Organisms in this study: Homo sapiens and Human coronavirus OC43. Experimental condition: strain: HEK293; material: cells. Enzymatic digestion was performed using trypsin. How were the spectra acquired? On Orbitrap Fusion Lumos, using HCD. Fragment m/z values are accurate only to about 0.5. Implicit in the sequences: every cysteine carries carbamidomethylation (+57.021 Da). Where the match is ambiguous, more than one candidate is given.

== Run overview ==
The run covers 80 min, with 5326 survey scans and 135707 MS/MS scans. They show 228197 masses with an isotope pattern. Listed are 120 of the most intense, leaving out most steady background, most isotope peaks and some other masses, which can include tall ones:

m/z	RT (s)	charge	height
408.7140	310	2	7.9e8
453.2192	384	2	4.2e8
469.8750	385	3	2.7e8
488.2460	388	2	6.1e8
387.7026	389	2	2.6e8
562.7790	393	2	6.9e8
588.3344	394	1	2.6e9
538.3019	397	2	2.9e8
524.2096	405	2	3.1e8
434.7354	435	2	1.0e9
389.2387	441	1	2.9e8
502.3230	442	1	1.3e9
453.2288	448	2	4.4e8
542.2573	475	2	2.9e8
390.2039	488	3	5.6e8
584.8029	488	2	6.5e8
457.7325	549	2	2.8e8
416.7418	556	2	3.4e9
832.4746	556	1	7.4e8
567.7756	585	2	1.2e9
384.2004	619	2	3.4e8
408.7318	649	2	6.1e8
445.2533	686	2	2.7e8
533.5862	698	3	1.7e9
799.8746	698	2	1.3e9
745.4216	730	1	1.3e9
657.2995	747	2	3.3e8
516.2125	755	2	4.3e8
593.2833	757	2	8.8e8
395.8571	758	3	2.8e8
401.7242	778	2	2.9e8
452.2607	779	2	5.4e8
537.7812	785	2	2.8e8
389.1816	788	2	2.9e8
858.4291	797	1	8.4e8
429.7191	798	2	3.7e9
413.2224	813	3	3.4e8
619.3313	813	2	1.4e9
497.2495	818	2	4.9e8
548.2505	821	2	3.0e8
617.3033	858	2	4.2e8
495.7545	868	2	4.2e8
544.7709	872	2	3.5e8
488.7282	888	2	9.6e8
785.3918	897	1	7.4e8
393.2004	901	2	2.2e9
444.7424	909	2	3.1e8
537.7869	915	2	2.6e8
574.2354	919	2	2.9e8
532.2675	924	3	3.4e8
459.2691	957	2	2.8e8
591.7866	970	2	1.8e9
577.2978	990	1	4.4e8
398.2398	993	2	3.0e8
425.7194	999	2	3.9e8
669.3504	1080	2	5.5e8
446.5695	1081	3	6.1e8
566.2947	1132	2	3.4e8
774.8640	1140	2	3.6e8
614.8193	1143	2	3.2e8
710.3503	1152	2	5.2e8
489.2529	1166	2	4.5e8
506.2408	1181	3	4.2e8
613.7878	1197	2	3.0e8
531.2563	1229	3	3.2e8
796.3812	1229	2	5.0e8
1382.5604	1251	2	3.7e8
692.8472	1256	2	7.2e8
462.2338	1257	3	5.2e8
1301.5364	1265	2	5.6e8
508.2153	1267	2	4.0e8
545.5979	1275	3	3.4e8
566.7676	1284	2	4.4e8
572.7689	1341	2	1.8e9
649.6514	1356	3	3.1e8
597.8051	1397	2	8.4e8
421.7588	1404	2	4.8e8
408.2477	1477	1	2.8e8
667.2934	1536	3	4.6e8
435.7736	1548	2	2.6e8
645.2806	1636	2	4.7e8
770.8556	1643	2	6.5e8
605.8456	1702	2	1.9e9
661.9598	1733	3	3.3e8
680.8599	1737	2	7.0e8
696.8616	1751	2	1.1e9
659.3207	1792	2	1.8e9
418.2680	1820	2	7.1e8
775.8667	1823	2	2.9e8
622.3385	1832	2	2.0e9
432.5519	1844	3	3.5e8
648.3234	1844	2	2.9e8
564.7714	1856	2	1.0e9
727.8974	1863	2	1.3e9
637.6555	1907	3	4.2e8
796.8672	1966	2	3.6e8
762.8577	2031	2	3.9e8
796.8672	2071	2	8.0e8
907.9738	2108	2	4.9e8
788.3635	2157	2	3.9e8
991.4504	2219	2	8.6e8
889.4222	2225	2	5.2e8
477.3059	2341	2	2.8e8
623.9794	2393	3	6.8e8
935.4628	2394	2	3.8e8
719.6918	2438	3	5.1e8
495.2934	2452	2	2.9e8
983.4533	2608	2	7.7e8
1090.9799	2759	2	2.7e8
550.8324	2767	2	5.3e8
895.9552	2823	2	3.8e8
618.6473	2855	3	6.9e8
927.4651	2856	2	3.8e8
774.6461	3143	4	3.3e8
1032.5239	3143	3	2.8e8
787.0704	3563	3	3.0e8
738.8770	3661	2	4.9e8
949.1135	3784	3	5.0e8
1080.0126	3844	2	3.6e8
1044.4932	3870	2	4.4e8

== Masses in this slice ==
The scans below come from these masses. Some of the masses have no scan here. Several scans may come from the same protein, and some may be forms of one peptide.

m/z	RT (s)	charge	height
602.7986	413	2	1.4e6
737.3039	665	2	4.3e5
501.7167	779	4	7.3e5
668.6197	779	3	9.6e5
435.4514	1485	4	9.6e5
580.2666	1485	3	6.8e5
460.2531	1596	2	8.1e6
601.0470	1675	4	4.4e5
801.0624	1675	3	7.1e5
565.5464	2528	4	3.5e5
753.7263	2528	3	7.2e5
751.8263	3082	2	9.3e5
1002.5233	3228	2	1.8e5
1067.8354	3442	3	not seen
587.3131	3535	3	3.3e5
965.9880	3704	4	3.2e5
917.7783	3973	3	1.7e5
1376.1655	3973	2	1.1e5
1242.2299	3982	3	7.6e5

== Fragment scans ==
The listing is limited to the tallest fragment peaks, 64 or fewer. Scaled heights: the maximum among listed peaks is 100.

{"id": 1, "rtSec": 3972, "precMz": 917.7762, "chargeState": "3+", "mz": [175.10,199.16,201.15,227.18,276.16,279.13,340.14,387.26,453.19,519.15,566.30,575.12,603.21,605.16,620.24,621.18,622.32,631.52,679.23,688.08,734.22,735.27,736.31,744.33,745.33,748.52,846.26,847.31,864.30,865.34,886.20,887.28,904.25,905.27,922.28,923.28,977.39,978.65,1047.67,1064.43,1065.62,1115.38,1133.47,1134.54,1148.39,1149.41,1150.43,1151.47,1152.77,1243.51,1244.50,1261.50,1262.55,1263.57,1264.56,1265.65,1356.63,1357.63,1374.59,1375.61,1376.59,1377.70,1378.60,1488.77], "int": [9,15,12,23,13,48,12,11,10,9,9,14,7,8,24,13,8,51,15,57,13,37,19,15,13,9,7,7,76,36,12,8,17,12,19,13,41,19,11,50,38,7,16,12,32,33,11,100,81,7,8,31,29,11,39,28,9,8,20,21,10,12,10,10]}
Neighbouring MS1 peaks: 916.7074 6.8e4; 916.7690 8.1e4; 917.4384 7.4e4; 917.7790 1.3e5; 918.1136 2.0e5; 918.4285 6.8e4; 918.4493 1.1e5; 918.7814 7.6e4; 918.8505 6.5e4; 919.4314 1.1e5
Leading candidate: ISGESMESTPELLLISSLEDTNETR
Conf.: very high
From: C-myc promoter-binding protein (DENND4A, Q7Z401)
Fragment annotation: 175.10 = y1 +R; 276.16 = y2 +T; 519.15 = y4 +NE; 620.24 = y5 +T; 735.27 = y6 +D; 864.30 = y7 +E; 977.39 = y8 +L; 1064.43 = y9 +S; 1151.47 = y10 +S; 1264.56 = y11 +I; 1377.70 = y12 +L; 201.15 = b2 +IS; 605.16 = b6; 734.22 = b7 +E; 922.28 = b9 +ST; 1148.39 = b11 +PE; 1261.50 = b12 +L; 631.52 = b12++; 1374.59 = b13 +L; 688.08 = b13++; 744.33 = b14++ +L; 603.21 = y5-NH3; 846.26 = y7-H2O; 1133.47 = y10-H2O; 904.25 = b9-H2O; 1243.51 = b12-H2O; 1356.63 = b13-H2O; 621.18 = y5 M+1; 736.31 = y6 M+1; 865.34 = y7 M+1; 905.27 = b9-H2O M+1; 923.28 = b9 M+1; 1065.62 = y9 M+1; 1134.54 = y10-H2O M+1; 1262.55 = b12 M+1; 1265.65 = y11 M+1; 1357.63 = b13-H2O M+1; 1375.61 = b13 M+1; 1378.60 = y12 M+1

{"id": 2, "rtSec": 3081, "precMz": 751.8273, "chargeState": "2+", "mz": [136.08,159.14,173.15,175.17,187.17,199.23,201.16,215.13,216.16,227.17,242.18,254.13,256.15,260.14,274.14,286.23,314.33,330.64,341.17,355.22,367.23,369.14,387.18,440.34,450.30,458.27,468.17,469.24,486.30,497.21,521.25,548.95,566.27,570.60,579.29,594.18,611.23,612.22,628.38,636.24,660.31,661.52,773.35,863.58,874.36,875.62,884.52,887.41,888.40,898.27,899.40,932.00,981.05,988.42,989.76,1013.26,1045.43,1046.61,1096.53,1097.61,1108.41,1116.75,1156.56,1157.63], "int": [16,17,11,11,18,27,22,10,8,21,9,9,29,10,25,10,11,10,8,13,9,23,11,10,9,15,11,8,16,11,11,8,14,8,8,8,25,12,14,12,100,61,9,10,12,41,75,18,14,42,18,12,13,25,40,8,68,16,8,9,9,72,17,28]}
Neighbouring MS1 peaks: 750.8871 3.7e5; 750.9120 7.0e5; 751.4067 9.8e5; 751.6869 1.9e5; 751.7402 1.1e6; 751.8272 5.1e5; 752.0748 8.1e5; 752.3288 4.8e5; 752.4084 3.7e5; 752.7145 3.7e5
Leading candidate: DASLAFFDDCVDK
Conf.: very high
From: C-myc promoter-binding protein (DENND4A, Q7Z401)
Fragment annotation: 521.25 = y4; 636.24 = y5 +D; 898.27 = y7 +FD; 1045.43 = y8 +F; 1116.75 = y9 +A; 187.17 = b2 +DA; 274.14 = b3 +S; 387.18 = b4 +L; 458.27 = b5 +A; 256.15 = b3-H2O; 369.14 = b4-H2O; 440.34 = b5-H2O; 159.14 = a2; 899.40 = y7 M+1; 1046.61 = y8 M+1

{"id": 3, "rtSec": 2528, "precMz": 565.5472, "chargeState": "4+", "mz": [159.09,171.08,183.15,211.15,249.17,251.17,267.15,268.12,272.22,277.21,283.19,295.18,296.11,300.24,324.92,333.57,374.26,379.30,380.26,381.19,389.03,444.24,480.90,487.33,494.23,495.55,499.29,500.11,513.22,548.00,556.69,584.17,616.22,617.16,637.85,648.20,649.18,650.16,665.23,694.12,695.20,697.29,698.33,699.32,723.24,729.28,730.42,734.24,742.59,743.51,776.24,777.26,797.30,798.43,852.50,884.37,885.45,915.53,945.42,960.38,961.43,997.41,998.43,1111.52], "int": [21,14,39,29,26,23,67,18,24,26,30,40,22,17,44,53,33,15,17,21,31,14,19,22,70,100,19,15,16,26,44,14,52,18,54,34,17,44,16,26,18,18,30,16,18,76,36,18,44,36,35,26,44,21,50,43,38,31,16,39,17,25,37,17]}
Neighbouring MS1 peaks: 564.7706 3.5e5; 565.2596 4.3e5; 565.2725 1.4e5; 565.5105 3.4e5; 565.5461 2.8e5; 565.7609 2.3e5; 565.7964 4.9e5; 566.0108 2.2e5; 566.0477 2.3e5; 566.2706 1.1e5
Leading candidate: LHQDPGQPLYILWNAHTQK
Conf.: very high
From: C-myc promoter-binding protein (DENND4A, Q7Z401)
Fragment annotation: 513.22 = y4; 584.17 = y5 +A; 698.33 = y6 +N; 884.37 = y7 +W; 997.41 = y8 +L; 499.29 = y8++; 694.12 = y11++ +LYI; 742.59 = y12++ +P; 495.55 = y12+++; 251.17 = b2 +LH; 379.30 = b3 +Q; 648.20 = b6 +DPG; 324.92 = b6++; 776.24 = b7 +Q; 494.23 = b4 or b9++; 159.09 = imm W; 649.18 = b6 M+1; 699.32 = y6 M+1

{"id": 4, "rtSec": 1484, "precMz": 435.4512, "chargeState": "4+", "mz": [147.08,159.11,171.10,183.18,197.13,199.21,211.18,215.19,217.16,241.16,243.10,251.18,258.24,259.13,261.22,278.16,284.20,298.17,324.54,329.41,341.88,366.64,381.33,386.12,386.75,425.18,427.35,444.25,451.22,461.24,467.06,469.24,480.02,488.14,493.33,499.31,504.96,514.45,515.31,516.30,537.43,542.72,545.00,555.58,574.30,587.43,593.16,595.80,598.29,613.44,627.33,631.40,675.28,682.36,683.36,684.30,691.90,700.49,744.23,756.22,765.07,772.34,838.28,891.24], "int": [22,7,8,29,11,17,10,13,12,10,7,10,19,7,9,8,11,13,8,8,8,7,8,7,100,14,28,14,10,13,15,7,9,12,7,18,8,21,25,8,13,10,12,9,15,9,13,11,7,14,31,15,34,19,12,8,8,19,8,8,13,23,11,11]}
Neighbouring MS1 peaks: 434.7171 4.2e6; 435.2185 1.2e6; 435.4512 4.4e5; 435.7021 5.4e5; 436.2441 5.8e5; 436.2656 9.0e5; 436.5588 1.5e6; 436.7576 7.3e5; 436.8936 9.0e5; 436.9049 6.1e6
Leading candidate: PLEEEIHFNDACHK
Conf.: very high
From: C-myc promoter-binding protein (DENND4A, Q7Z401)
Fragment annotation: 147.08 = y1 +K; 284.20 = y2 +H; 444.25 = y3 +C; 515.31 = y4 +A; 744.23 = y6 +ND; 891.24 = y7 +F; 381.33 = y9+++ +IH; 700.49 = y11++ +EE; 765.07 = y12++ +E; 211.18 = b2 +PL; 469.24 = b4 +EE; 598.29 = b5 +E; 555.58 = b9++; 451.22 = b4-H2O; 183.18 = a2; 516.30 = y4 M+1

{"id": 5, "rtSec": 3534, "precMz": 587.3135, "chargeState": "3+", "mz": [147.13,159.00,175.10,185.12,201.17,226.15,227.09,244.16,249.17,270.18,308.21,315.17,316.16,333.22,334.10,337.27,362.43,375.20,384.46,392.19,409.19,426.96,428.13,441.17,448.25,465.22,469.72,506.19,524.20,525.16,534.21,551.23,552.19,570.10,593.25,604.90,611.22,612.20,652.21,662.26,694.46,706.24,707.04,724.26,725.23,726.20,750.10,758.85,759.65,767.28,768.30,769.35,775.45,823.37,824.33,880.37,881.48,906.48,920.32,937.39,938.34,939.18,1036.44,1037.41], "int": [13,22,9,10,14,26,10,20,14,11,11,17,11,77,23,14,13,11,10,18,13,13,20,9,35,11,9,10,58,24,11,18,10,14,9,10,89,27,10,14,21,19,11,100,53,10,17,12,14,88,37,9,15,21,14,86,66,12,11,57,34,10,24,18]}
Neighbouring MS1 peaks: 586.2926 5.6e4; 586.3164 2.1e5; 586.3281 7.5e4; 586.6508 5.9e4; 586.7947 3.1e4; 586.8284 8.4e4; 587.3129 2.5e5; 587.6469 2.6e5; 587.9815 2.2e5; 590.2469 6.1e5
Leading candidate: DKPPLTDLGVLYDWK
Conf.: very high
From: C-myc promoter-binding protein (DENND4A, Q7Z401)
Fragment annotation: 147.13 = y1 +K; 333.22 = y2 +W; 448.25 = y3 +D; 611.22 = y4 +Y; 724.26 = y5 +L; 823.37 = y6 +V; 662.26 = y11++; 758.85 = y13++ +PP; 244.16 = b2 +DK; 551.23 = b5 +PPL; 652.21 = b6 +T; 767.28 = b7 +D; 384.46 = b7++; 937.39 = b9 +LG; 1036.44 = b10 +V; 706.24 = y5-H2O; 534.21 = b5-NH3; 375.20 = b7-H2O++; 441.17 = y7++ or b8++; 880.37 = y7 or b8; 159.00 = imm W; 612.20 = y4 M+1; 725.23 = y5 M+1; 768.30 = b7 M+1; 824.33 = y6 M+1; 938.34 = b9 M+1; 1037.41 = b10 M+1

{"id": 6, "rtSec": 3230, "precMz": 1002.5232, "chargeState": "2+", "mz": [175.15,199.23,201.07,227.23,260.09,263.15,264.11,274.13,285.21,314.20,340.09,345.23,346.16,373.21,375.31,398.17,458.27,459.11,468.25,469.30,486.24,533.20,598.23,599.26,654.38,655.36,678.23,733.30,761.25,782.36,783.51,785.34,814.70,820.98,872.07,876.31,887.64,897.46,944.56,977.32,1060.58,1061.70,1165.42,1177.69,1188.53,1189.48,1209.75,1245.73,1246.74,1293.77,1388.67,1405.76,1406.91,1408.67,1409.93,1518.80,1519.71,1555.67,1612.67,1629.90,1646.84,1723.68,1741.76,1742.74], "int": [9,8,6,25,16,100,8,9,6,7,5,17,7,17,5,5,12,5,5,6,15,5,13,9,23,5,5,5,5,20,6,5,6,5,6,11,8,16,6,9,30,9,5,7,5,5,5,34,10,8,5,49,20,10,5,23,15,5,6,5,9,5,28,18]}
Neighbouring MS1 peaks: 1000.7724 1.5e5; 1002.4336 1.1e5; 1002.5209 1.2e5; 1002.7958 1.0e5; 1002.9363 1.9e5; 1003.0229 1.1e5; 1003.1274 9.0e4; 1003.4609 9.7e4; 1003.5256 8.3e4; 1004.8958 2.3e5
Leading candidate: ILMQLCGQYDQPVLAVR
Conf.: very high
From: C-myc promoter-binding protein (DENND4A, Q7Z401)
Fragment annotation: 175.15 = y1 +R; 274.13 = y2 +V; 345.23 = y3 +A; 458.27 = y4 +L; 654.38 = y6 +PV; 782.36 = y7 +Q; 897.46 = y8 +D; 1060.58 = y9 +Y; 1188.53 = y10 +Q; 1245.73 = y11 +G; 1405.76 = y12 +C; 1518.80 = y13 +L; 1646.84 = y14 +Q; 227.23 = b2 +IL; 486.24 = b4 +MQ; 944.56 = b8; 1388.67 = y12-NH3; 1629.90 = y14-NH3; 340.09 = b3-H2O; 468.25 = b4-H2O; 469.30 = b4-NH3; 199.23 = a2; 459.11 = y4 M+1; 655.36 = y6 M+1; 783.51 = y7 M+1; 1061.70 = y9 M+1; 1246.74 = y11 M+1; 1406.91 = y12 M+1; 1519.71 = y13 M+1

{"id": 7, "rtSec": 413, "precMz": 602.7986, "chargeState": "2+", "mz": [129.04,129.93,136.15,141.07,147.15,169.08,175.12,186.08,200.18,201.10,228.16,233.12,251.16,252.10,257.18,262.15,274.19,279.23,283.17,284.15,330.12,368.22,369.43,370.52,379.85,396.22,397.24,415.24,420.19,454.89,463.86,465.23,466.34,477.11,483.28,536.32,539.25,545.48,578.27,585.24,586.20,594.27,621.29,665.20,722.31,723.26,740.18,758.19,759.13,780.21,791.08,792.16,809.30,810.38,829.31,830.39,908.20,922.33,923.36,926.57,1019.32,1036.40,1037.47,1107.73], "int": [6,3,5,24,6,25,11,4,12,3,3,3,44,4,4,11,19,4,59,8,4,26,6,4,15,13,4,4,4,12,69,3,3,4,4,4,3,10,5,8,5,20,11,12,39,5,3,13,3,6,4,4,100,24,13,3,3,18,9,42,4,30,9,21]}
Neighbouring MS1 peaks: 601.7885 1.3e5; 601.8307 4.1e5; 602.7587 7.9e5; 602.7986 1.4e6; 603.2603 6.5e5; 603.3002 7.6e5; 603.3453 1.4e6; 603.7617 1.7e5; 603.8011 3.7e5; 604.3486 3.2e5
Leading candidate: PANISGSTSSQR
Conf.: very high
From: C-myc promoter-binding protein (DENND4A, Q7Z401)
Fragment annotation: 175.12 = y1 +R; 477.11 = y4 +SSQ; 578.27 = y5 +T; 665.20 = y6 +S; 722.31 = y7 +G; 809.30 = y8 +S; 922.33 = y9 +I; 1036.40 = y10 +N; 1107.73 = y11 +A; 169.08 = b2 +PA; 283.17 = b3 +N; 396.22 = b4 +I; 483.28 = b5 +S; 545.48 = y11-H2O++; 465.23 = b5-H2O; 466.34 = b5-NH3; 141.07 = a2; 368.22 = a4; 397.24 = b4 M+1; 723.26 = y7 M+1; 810.38 = y8 M+1; 923.36 = y9 M+1; 1037.47 = y10 M+1

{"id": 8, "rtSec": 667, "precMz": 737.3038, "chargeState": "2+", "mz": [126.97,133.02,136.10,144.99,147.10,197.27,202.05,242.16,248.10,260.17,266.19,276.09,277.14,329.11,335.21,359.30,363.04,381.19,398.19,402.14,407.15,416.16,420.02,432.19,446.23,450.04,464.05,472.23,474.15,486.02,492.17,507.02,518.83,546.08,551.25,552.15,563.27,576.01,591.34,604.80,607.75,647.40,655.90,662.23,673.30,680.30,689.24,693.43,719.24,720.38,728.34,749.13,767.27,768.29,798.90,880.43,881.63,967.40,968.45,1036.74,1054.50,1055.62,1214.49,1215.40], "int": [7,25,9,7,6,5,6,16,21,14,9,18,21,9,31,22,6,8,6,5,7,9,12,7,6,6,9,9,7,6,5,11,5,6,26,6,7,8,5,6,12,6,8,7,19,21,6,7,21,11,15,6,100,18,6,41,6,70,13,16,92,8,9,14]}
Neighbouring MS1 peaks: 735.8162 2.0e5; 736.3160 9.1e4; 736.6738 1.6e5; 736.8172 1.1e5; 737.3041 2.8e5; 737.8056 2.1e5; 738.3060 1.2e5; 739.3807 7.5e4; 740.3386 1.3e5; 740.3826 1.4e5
Leading candidate: GSDCSSLSESESTK
Conf.: very high
From: C-myc promoter-binding protein (DENND4A, Q7Z401)
Fragment annotation: 147.10 = y1 +K; 248.10 = y2 +T; 335.21 = y3 +S; 551.25 = y5 +SE; 680.30 = y6 +E; 767.27 = y7 +S; 880.43 = y8 +L; 967.40 = y9 +S; 1054.50 = y10 +S; 1214.49 = y11 +C; 607.75 = y11++; 144.99 = b2 +GS; 260.17 = b3 +D; 420.02 = b4 +C; 507.02 = b5 +S; 446.23 = y4-H2O; 662.23 = y6-H2O; 126.97 = b2-H2O; 242.16 = b3-H2O; 402.14 = b4-H2O; 689.24 = b7-H2O; 728.34 = parent-H2O++; 552.15 = y5 M+1; 768.29 = y7 M+1; 881.63 = y8 M+1; 968.45 = y9 M+1; 1055.62 = y10 M+1

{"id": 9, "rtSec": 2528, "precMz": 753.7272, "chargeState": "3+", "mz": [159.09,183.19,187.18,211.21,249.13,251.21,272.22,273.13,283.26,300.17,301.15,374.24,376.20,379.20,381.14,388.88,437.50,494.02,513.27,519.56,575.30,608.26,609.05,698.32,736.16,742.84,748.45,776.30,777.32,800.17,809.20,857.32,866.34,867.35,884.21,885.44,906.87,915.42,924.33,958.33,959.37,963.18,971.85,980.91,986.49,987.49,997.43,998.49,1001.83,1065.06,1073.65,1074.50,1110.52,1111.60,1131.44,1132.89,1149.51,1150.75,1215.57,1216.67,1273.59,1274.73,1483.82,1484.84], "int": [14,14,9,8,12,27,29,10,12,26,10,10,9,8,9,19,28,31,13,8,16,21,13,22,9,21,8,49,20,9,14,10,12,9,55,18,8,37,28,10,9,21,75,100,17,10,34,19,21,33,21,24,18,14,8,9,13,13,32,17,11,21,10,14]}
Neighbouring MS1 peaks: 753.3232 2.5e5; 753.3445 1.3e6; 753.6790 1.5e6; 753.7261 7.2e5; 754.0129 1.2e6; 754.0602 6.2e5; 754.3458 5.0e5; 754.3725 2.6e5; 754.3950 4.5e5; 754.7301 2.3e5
The same neutral mass as scan 3, in a different charge state and at about the same time. Recurring here: that scan's b2, b3, b7, y4, y6, y7, y8 and y12++.
Leading candidate: LHQDPGQPLYILWNAHTQK
Conf.: very high
From: C-myc promoter-binding protein (DENND4A, Q7Z401)
Fragment annotation: 376.20 = y3 +TQK; 513.27 = y4 +H; 698.32 = y6 +NA; 884.21 = y7 +W; 997.43 = y8 +L; 1110.52 = y9 +I; 1273.59 = y10 +Y; 1483.82 = y12 +PL; 742.84 = y12++; 1073.65 = y18++; 251.21 = b2 +LH; 379.20 = b3 +Q; 776.30 = b7; 388.88 = b7++; 437.50 = b8++ +P; 986.49 = b9 +L; 1149.51 = b10 +Y; 575.30 = b10++; 866.34 = y7-H2O; 1131.44 = b10-H2O; 494.02 = b9++ or b4; 159.09 = imm W; 777.32 = b7 M+1; 867.35 = y7-H2O M+1; 987.49 = b9 M+1; 998.49 = y8 M+1; 1111.60 = y9 M+1

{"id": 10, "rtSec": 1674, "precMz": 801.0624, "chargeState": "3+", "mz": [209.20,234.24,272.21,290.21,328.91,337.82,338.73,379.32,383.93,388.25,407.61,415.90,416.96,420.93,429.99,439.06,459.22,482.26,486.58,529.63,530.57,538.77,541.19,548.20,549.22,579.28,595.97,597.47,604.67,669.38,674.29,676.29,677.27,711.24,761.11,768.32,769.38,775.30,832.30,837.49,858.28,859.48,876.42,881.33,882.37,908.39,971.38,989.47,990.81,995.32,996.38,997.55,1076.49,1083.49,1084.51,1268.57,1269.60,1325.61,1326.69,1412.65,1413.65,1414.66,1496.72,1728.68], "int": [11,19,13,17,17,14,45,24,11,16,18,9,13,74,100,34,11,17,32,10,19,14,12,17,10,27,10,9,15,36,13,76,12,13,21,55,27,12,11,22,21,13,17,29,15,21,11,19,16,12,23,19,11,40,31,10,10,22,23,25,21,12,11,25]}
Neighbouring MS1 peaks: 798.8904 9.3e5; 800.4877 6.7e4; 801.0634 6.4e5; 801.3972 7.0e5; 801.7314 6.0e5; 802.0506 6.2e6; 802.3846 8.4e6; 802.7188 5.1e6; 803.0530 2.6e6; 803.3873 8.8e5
Leading candidate: HAHLSQTTLSGGQSDLGYNSLSK
Conf.: very high
From: C-myc promoter-binding protein (DENND4A, Q7Z401)
Fragment annotation: 234.24 = y2 +SK; 548.20 = y5 +NSL; 711.24 = y6 +Y; 768.32 = y7 +G; 881.33 = y8 +L; 996.38 = y9 +D; 1083.49 = y10 +S; 1268.57 = y12 +GQ; 1325.61 = y13 +G; 1412.65 = y14 +S; 209.20 = b2 +HA; 459.22 = b4 +HL; 674.29 = b6 +SQ; 337.82 = b6++; 775.30 = b7 +T; 388.25 = b7++; 876.42 = b8 +T; 439.06 = b8++; 989.47 = b9 +L; 1076.49 = b10 +S; 538.77 = b10++; 595.97 = b12++ +GG; 761.11 = b15++ +QSD; 597.47 = y11-H2O++; 858.28 = b8-H2O; 769.38 = y7 M+1; 882.37 = y8 M+1; 1413.65 = y14 M+1

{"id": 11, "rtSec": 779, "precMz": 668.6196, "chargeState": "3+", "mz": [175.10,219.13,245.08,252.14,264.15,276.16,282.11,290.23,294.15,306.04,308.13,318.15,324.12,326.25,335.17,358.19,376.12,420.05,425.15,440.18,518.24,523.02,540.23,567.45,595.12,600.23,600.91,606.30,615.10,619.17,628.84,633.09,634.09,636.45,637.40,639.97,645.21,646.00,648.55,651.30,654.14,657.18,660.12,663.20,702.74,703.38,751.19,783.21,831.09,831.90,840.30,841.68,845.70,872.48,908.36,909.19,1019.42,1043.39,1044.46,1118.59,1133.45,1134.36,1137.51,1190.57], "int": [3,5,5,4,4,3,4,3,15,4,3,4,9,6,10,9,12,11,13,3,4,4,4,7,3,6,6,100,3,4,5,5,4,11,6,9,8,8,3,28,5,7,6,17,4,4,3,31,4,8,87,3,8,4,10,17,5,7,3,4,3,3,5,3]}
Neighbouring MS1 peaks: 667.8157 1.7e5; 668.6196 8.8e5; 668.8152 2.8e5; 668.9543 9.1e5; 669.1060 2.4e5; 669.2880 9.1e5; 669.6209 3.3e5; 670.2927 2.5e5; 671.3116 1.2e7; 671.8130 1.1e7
Leading candidate: STHNCDRPPSTGVMECR
Conf.: very high
From: C-myc promoter-binding protein (DENND4A, Q7Z401)
Fragment annotation: 175.10 = y1 +R; 335.17 = y2 +C; 595.12 = y4 +ME; 751.19 = y6 +GV; 376.12 = y6++; 1133.45 = y10; 567.45 = y10++; 645.21 = y11++ +R; 702.74 = y12++ +D; 783.21 = y13++ +C; 840.30 = y14++ +N; 908.36 = y15++ +H; 606.30 = y15+++; 639.97 = y16+++ +T; 326.25 = b3 +STH; 440.18 = b4 +N; 600.23 = b5 +C; 358.19 = b6++ +D; 636.45 = y11-H2O++; 308.13 = b3-H2O

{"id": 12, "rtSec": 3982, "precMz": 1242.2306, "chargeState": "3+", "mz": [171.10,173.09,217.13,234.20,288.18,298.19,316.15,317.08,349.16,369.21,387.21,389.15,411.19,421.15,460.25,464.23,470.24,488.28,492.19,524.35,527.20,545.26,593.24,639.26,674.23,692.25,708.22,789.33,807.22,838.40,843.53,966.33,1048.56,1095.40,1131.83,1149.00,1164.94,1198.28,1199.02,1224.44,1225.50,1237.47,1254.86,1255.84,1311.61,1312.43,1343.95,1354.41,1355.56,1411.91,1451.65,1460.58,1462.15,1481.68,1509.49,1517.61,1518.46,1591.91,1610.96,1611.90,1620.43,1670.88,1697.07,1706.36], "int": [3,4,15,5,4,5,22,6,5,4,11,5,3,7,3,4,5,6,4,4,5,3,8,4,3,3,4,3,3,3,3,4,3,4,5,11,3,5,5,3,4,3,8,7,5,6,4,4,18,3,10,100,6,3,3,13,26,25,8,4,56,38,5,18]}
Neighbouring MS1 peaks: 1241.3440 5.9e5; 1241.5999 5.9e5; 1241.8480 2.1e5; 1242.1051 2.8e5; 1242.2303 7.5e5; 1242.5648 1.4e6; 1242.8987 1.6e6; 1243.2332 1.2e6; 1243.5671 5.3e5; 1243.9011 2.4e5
Leading candidate: TDVATGFDPLSLLVAETEQQQKEEEEEDEDDSK
Conf.: very high
From: C-myc promoter-binding protein (DENND4A, Q7Z401)
Fragment annotation: 234.20 = y2 +SK; 349.16 = y3 +D; 464.23 = y4 +D; 593.24 = y5 +E; 708.22 = y6 +D; 966.33 = y8 +EE; 1095.40 = y9 +E; 1224.44 = y10 +E; 1481.68 = y12 +KE; 1048.56 = y17++; 1198.28 = y20++ +VAE; 1517.61 = y26++; 217.13 = b2 +TD; 316.15 = b3 +V; 387.21 = b4 +A; 488.28 = b5 +T; 545.26 = b6 +G; 692.25 = b7 +F; 1451.65 = y25-NH3++; 1610.96 = y28-NH3++; 298.19 = b3-H2O; 369.21 = b4-H2O; 470.24 = b5-H2O; 527.20 = b6-H2O; 789.33 = b8-H2O; 288.18 = a3; 460.25 = a5

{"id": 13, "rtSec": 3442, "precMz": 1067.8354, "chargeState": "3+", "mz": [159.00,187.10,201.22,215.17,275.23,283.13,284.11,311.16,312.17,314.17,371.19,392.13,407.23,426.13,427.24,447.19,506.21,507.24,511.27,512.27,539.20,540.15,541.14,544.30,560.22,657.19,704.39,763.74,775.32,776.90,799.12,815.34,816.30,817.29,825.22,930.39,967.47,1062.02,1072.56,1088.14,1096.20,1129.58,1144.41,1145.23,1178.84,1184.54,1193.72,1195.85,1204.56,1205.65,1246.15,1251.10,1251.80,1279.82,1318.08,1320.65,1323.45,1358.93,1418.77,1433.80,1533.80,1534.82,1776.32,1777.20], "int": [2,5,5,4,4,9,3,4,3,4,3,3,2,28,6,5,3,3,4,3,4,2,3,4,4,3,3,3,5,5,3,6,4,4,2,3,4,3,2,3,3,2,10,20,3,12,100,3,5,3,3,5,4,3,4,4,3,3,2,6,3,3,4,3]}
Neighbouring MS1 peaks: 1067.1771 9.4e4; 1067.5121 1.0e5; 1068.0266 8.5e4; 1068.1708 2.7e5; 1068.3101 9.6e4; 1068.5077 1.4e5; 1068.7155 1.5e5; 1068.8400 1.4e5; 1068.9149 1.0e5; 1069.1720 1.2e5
Leading candidate: YFDLYDPPPDVSCVDVDTNTISQIGDKK
Conf.: high
From: C-myc promoter-binding protein (DENND4A, Q7Z401)
Fragment annotation: 275.23 = y2 +KK; 447.19 = y4 +GD; 560.22 = y5 +I; 775.32 = y7 +SQ; 1204.56 = y11; 1418.77 = y13 +VD; 1533.80 = y14 +D; 1096.20 = y20++; 1144.41 = y21++ +P; 311.16 = b2 +YF; 426.13 = b3 +D; 539.20 = b4 +L; 817.29 = b6 +YD; 283.13 = a2; 1184.54 = y22-NH3++ or y22-H2O++; 427.24 = b3 M+1; 1205.65 = y11 M+1; 1534.82 = y14 M+1

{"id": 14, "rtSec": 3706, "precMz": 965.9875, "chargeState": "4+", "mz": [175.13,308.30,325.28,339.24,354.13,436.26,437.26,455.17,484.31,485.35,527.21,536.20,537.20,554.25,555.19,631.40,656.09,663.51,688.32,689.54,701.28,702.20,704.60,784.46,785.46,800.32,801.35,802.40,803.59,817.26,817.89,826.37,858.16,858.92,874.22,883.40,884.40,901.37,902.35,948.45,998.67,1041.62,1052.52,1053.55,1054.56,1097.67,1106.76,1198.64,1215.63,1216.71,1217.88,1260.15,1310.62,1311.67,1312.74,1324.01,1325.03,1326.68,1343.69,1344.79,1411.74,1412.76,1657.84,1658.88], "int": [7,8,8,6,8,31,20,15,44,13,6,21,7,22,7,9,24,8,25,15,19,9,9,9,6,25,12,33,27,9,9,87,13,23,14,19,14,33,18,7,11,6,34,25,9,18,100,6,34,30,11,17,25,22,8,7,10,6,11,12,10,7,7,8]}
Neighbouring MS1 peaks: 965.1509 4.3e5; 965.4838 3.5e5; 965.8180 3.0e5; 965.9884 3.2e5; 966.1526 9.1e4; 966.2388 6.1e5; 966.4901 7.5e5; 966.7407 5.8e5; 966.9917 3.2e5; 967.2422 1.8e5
Leading candidate: SEHTVFVTPPEIPHLPNGEEPPLQYSYNGFPVLR
Conf.: very high
From: C-myc promoter-binding protein (DENND4A, Q7Z401)
Fragment annotation: 175.13 = y1 +R; 484.31 = y4 +PVL; 631.40 = y5 +F; 688.32 = y6 +G; 802.40 = y7 +N; 1052.52 = y9 +SY; 527.21 = y9++; 1215.63 = y10 +Y; 1343.69 = y11 +Q; 826.37 = y14++ +PPL; 354.13 = b3 +SEH; 455.17 = b4 +T; 554.25 = b5 +V; 701.28 = b6 +F; 800.32 = b7 +V; 901.37 = b8 +T; 1041.62 = b19++; 1324.01 = b24++; 784.46 = y7-H2O; 1198.64 = y10-NH3; 1326.68 = y11-NH3; 536.20 = b5-H2O; 883.40 = b8-H2O; 1310.62 = y23-NH3++ or y23-H2O++; 485.35 = y4 M+1; 537.20 = b5-H2O M+1; 555.19 = b5 M+1; 702.20 = b6 M+1; 801.35 = b7 M+1; 884.40 = b8-H2O M+1; 902.35 = b8 M+1; 1053.55 = y9 M+1; 1216.71 = y10 M+1; 1344.79 = y11 M+1

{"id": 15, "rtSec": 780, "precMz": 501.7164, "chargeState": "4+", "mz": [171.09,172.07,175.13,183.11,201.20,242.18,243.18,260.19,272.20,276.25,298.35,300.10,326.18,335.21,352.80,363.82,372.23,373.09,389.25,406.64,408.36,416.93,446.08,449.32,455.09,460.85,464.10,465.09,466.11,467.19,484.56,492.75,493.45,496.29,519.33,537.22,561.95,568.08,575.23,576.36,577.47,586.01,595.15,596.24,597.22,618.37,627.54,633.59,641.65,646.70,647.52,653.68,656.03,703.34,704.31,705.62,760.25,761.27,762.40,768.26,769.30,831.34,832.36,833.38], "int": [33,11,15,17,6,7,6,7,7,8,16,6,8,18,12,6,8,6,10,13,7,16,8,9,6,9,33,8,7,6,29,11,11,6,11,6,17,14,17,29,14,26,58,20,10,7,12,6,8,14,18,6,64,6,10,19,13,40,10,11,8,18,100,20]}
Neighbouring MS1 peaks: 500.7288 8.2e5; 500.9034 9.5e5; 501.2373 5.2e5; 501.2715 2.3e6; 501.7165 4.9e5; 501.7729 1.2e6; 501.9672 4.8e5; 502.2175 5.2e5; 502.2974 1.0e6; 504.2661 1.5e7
Same neutral mass as scan 11, in a different charge state and at about the same time. Recurring here: scan 11's b3, y1, y2 and y4.
Leading candidate: STHNCDRPPSTGVMECR
Conf.: very high
From: C-myc promoter-binding protein (DENND4A, Q7Z401)
Fragment annotation: 175.13 = y1 +R; 335.21 = y2 +C; 464.10 = y3 +E; 595.15 = y4 +M; 326.18 = b3 +STH; 484.56 = b8++; 627.54 = b11++ +PST; 656.03 = b12++ +G; 705.62 = b13++ +V; 446.08 = y3-H2O; 171.09 = b2-H2O; 618.37 = b11-H2O++; 465.09 = y3 M+1; 596.24 = y4 M+1

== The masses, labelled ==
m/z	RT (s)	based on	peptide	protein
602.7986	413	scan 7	PANISGSTSSQR	DENND4A
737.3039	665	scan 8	GSDCSSLSESESTK	DENND4A
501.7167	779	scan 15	STHNCDRPPSTGVMECR	DENND4A
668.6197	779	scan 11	STHNCDRPPSTGVMECR	DENND4A
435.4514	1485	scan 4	PLEEEIHFNDACHK	DENND4A
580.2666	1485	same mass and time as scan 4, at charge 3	PLEEEIHFNDACHK	DENND4A
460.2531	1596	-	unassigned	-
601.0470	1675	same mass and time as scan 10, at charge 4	HAHLSQTTLSGGQSDLGYNSLSK	DENND4A
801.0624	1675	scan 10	HAHLSQTTLSGGQSDLGYNSLSK	DENND4A
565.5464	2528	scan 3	LHQDPGQPLYILWNAHTQK	DENND4A
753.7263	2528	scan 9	LHQDPGQPLYILWNAHTQK	DENND4A
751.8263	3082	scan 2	DASLAFFDDCVDK	DENND4A
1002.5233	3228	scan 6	ILMQLCGQYDQPVLAVR	DENND4A
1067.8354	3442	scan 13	YFDLYDPPPDVSCVDVDTNTISQIGDKK	DENND4A
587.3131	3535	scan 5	DKPPLTDLGVLYDWK	DENND4A
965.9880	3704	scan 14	SEHTVFVTPPEIPHLPNGEEPPLQYSYNGFPVLR	DENND4A
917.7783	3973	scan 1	ISGESMESTPELLLISSLEDTNETR	DENND4A
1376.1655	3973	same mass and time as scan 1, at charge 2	ISGESMESTPELLLISSLEDTNETR	DENND4A
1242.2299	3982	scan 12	TDVATGFDPLSLLVAETEQQQKEEEEEDEDDSK	DENND4A

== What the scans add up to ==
- Scans 1, 2, 3, 4, 5, 6, 7, 8, 9, 10, 11, 12, 13, 14 and 15: 13 peptides of C-myc promoter-binding protein (DENND4A, Q7Z401). These scans cover residues 24-37, 96-110, 128-139, 474-501, 639-651, 671-704, 815-831, 891-913, 934-947, 978-1002, 1161-1193, 1727-1745 and 1839-1855 of its 1863 residues.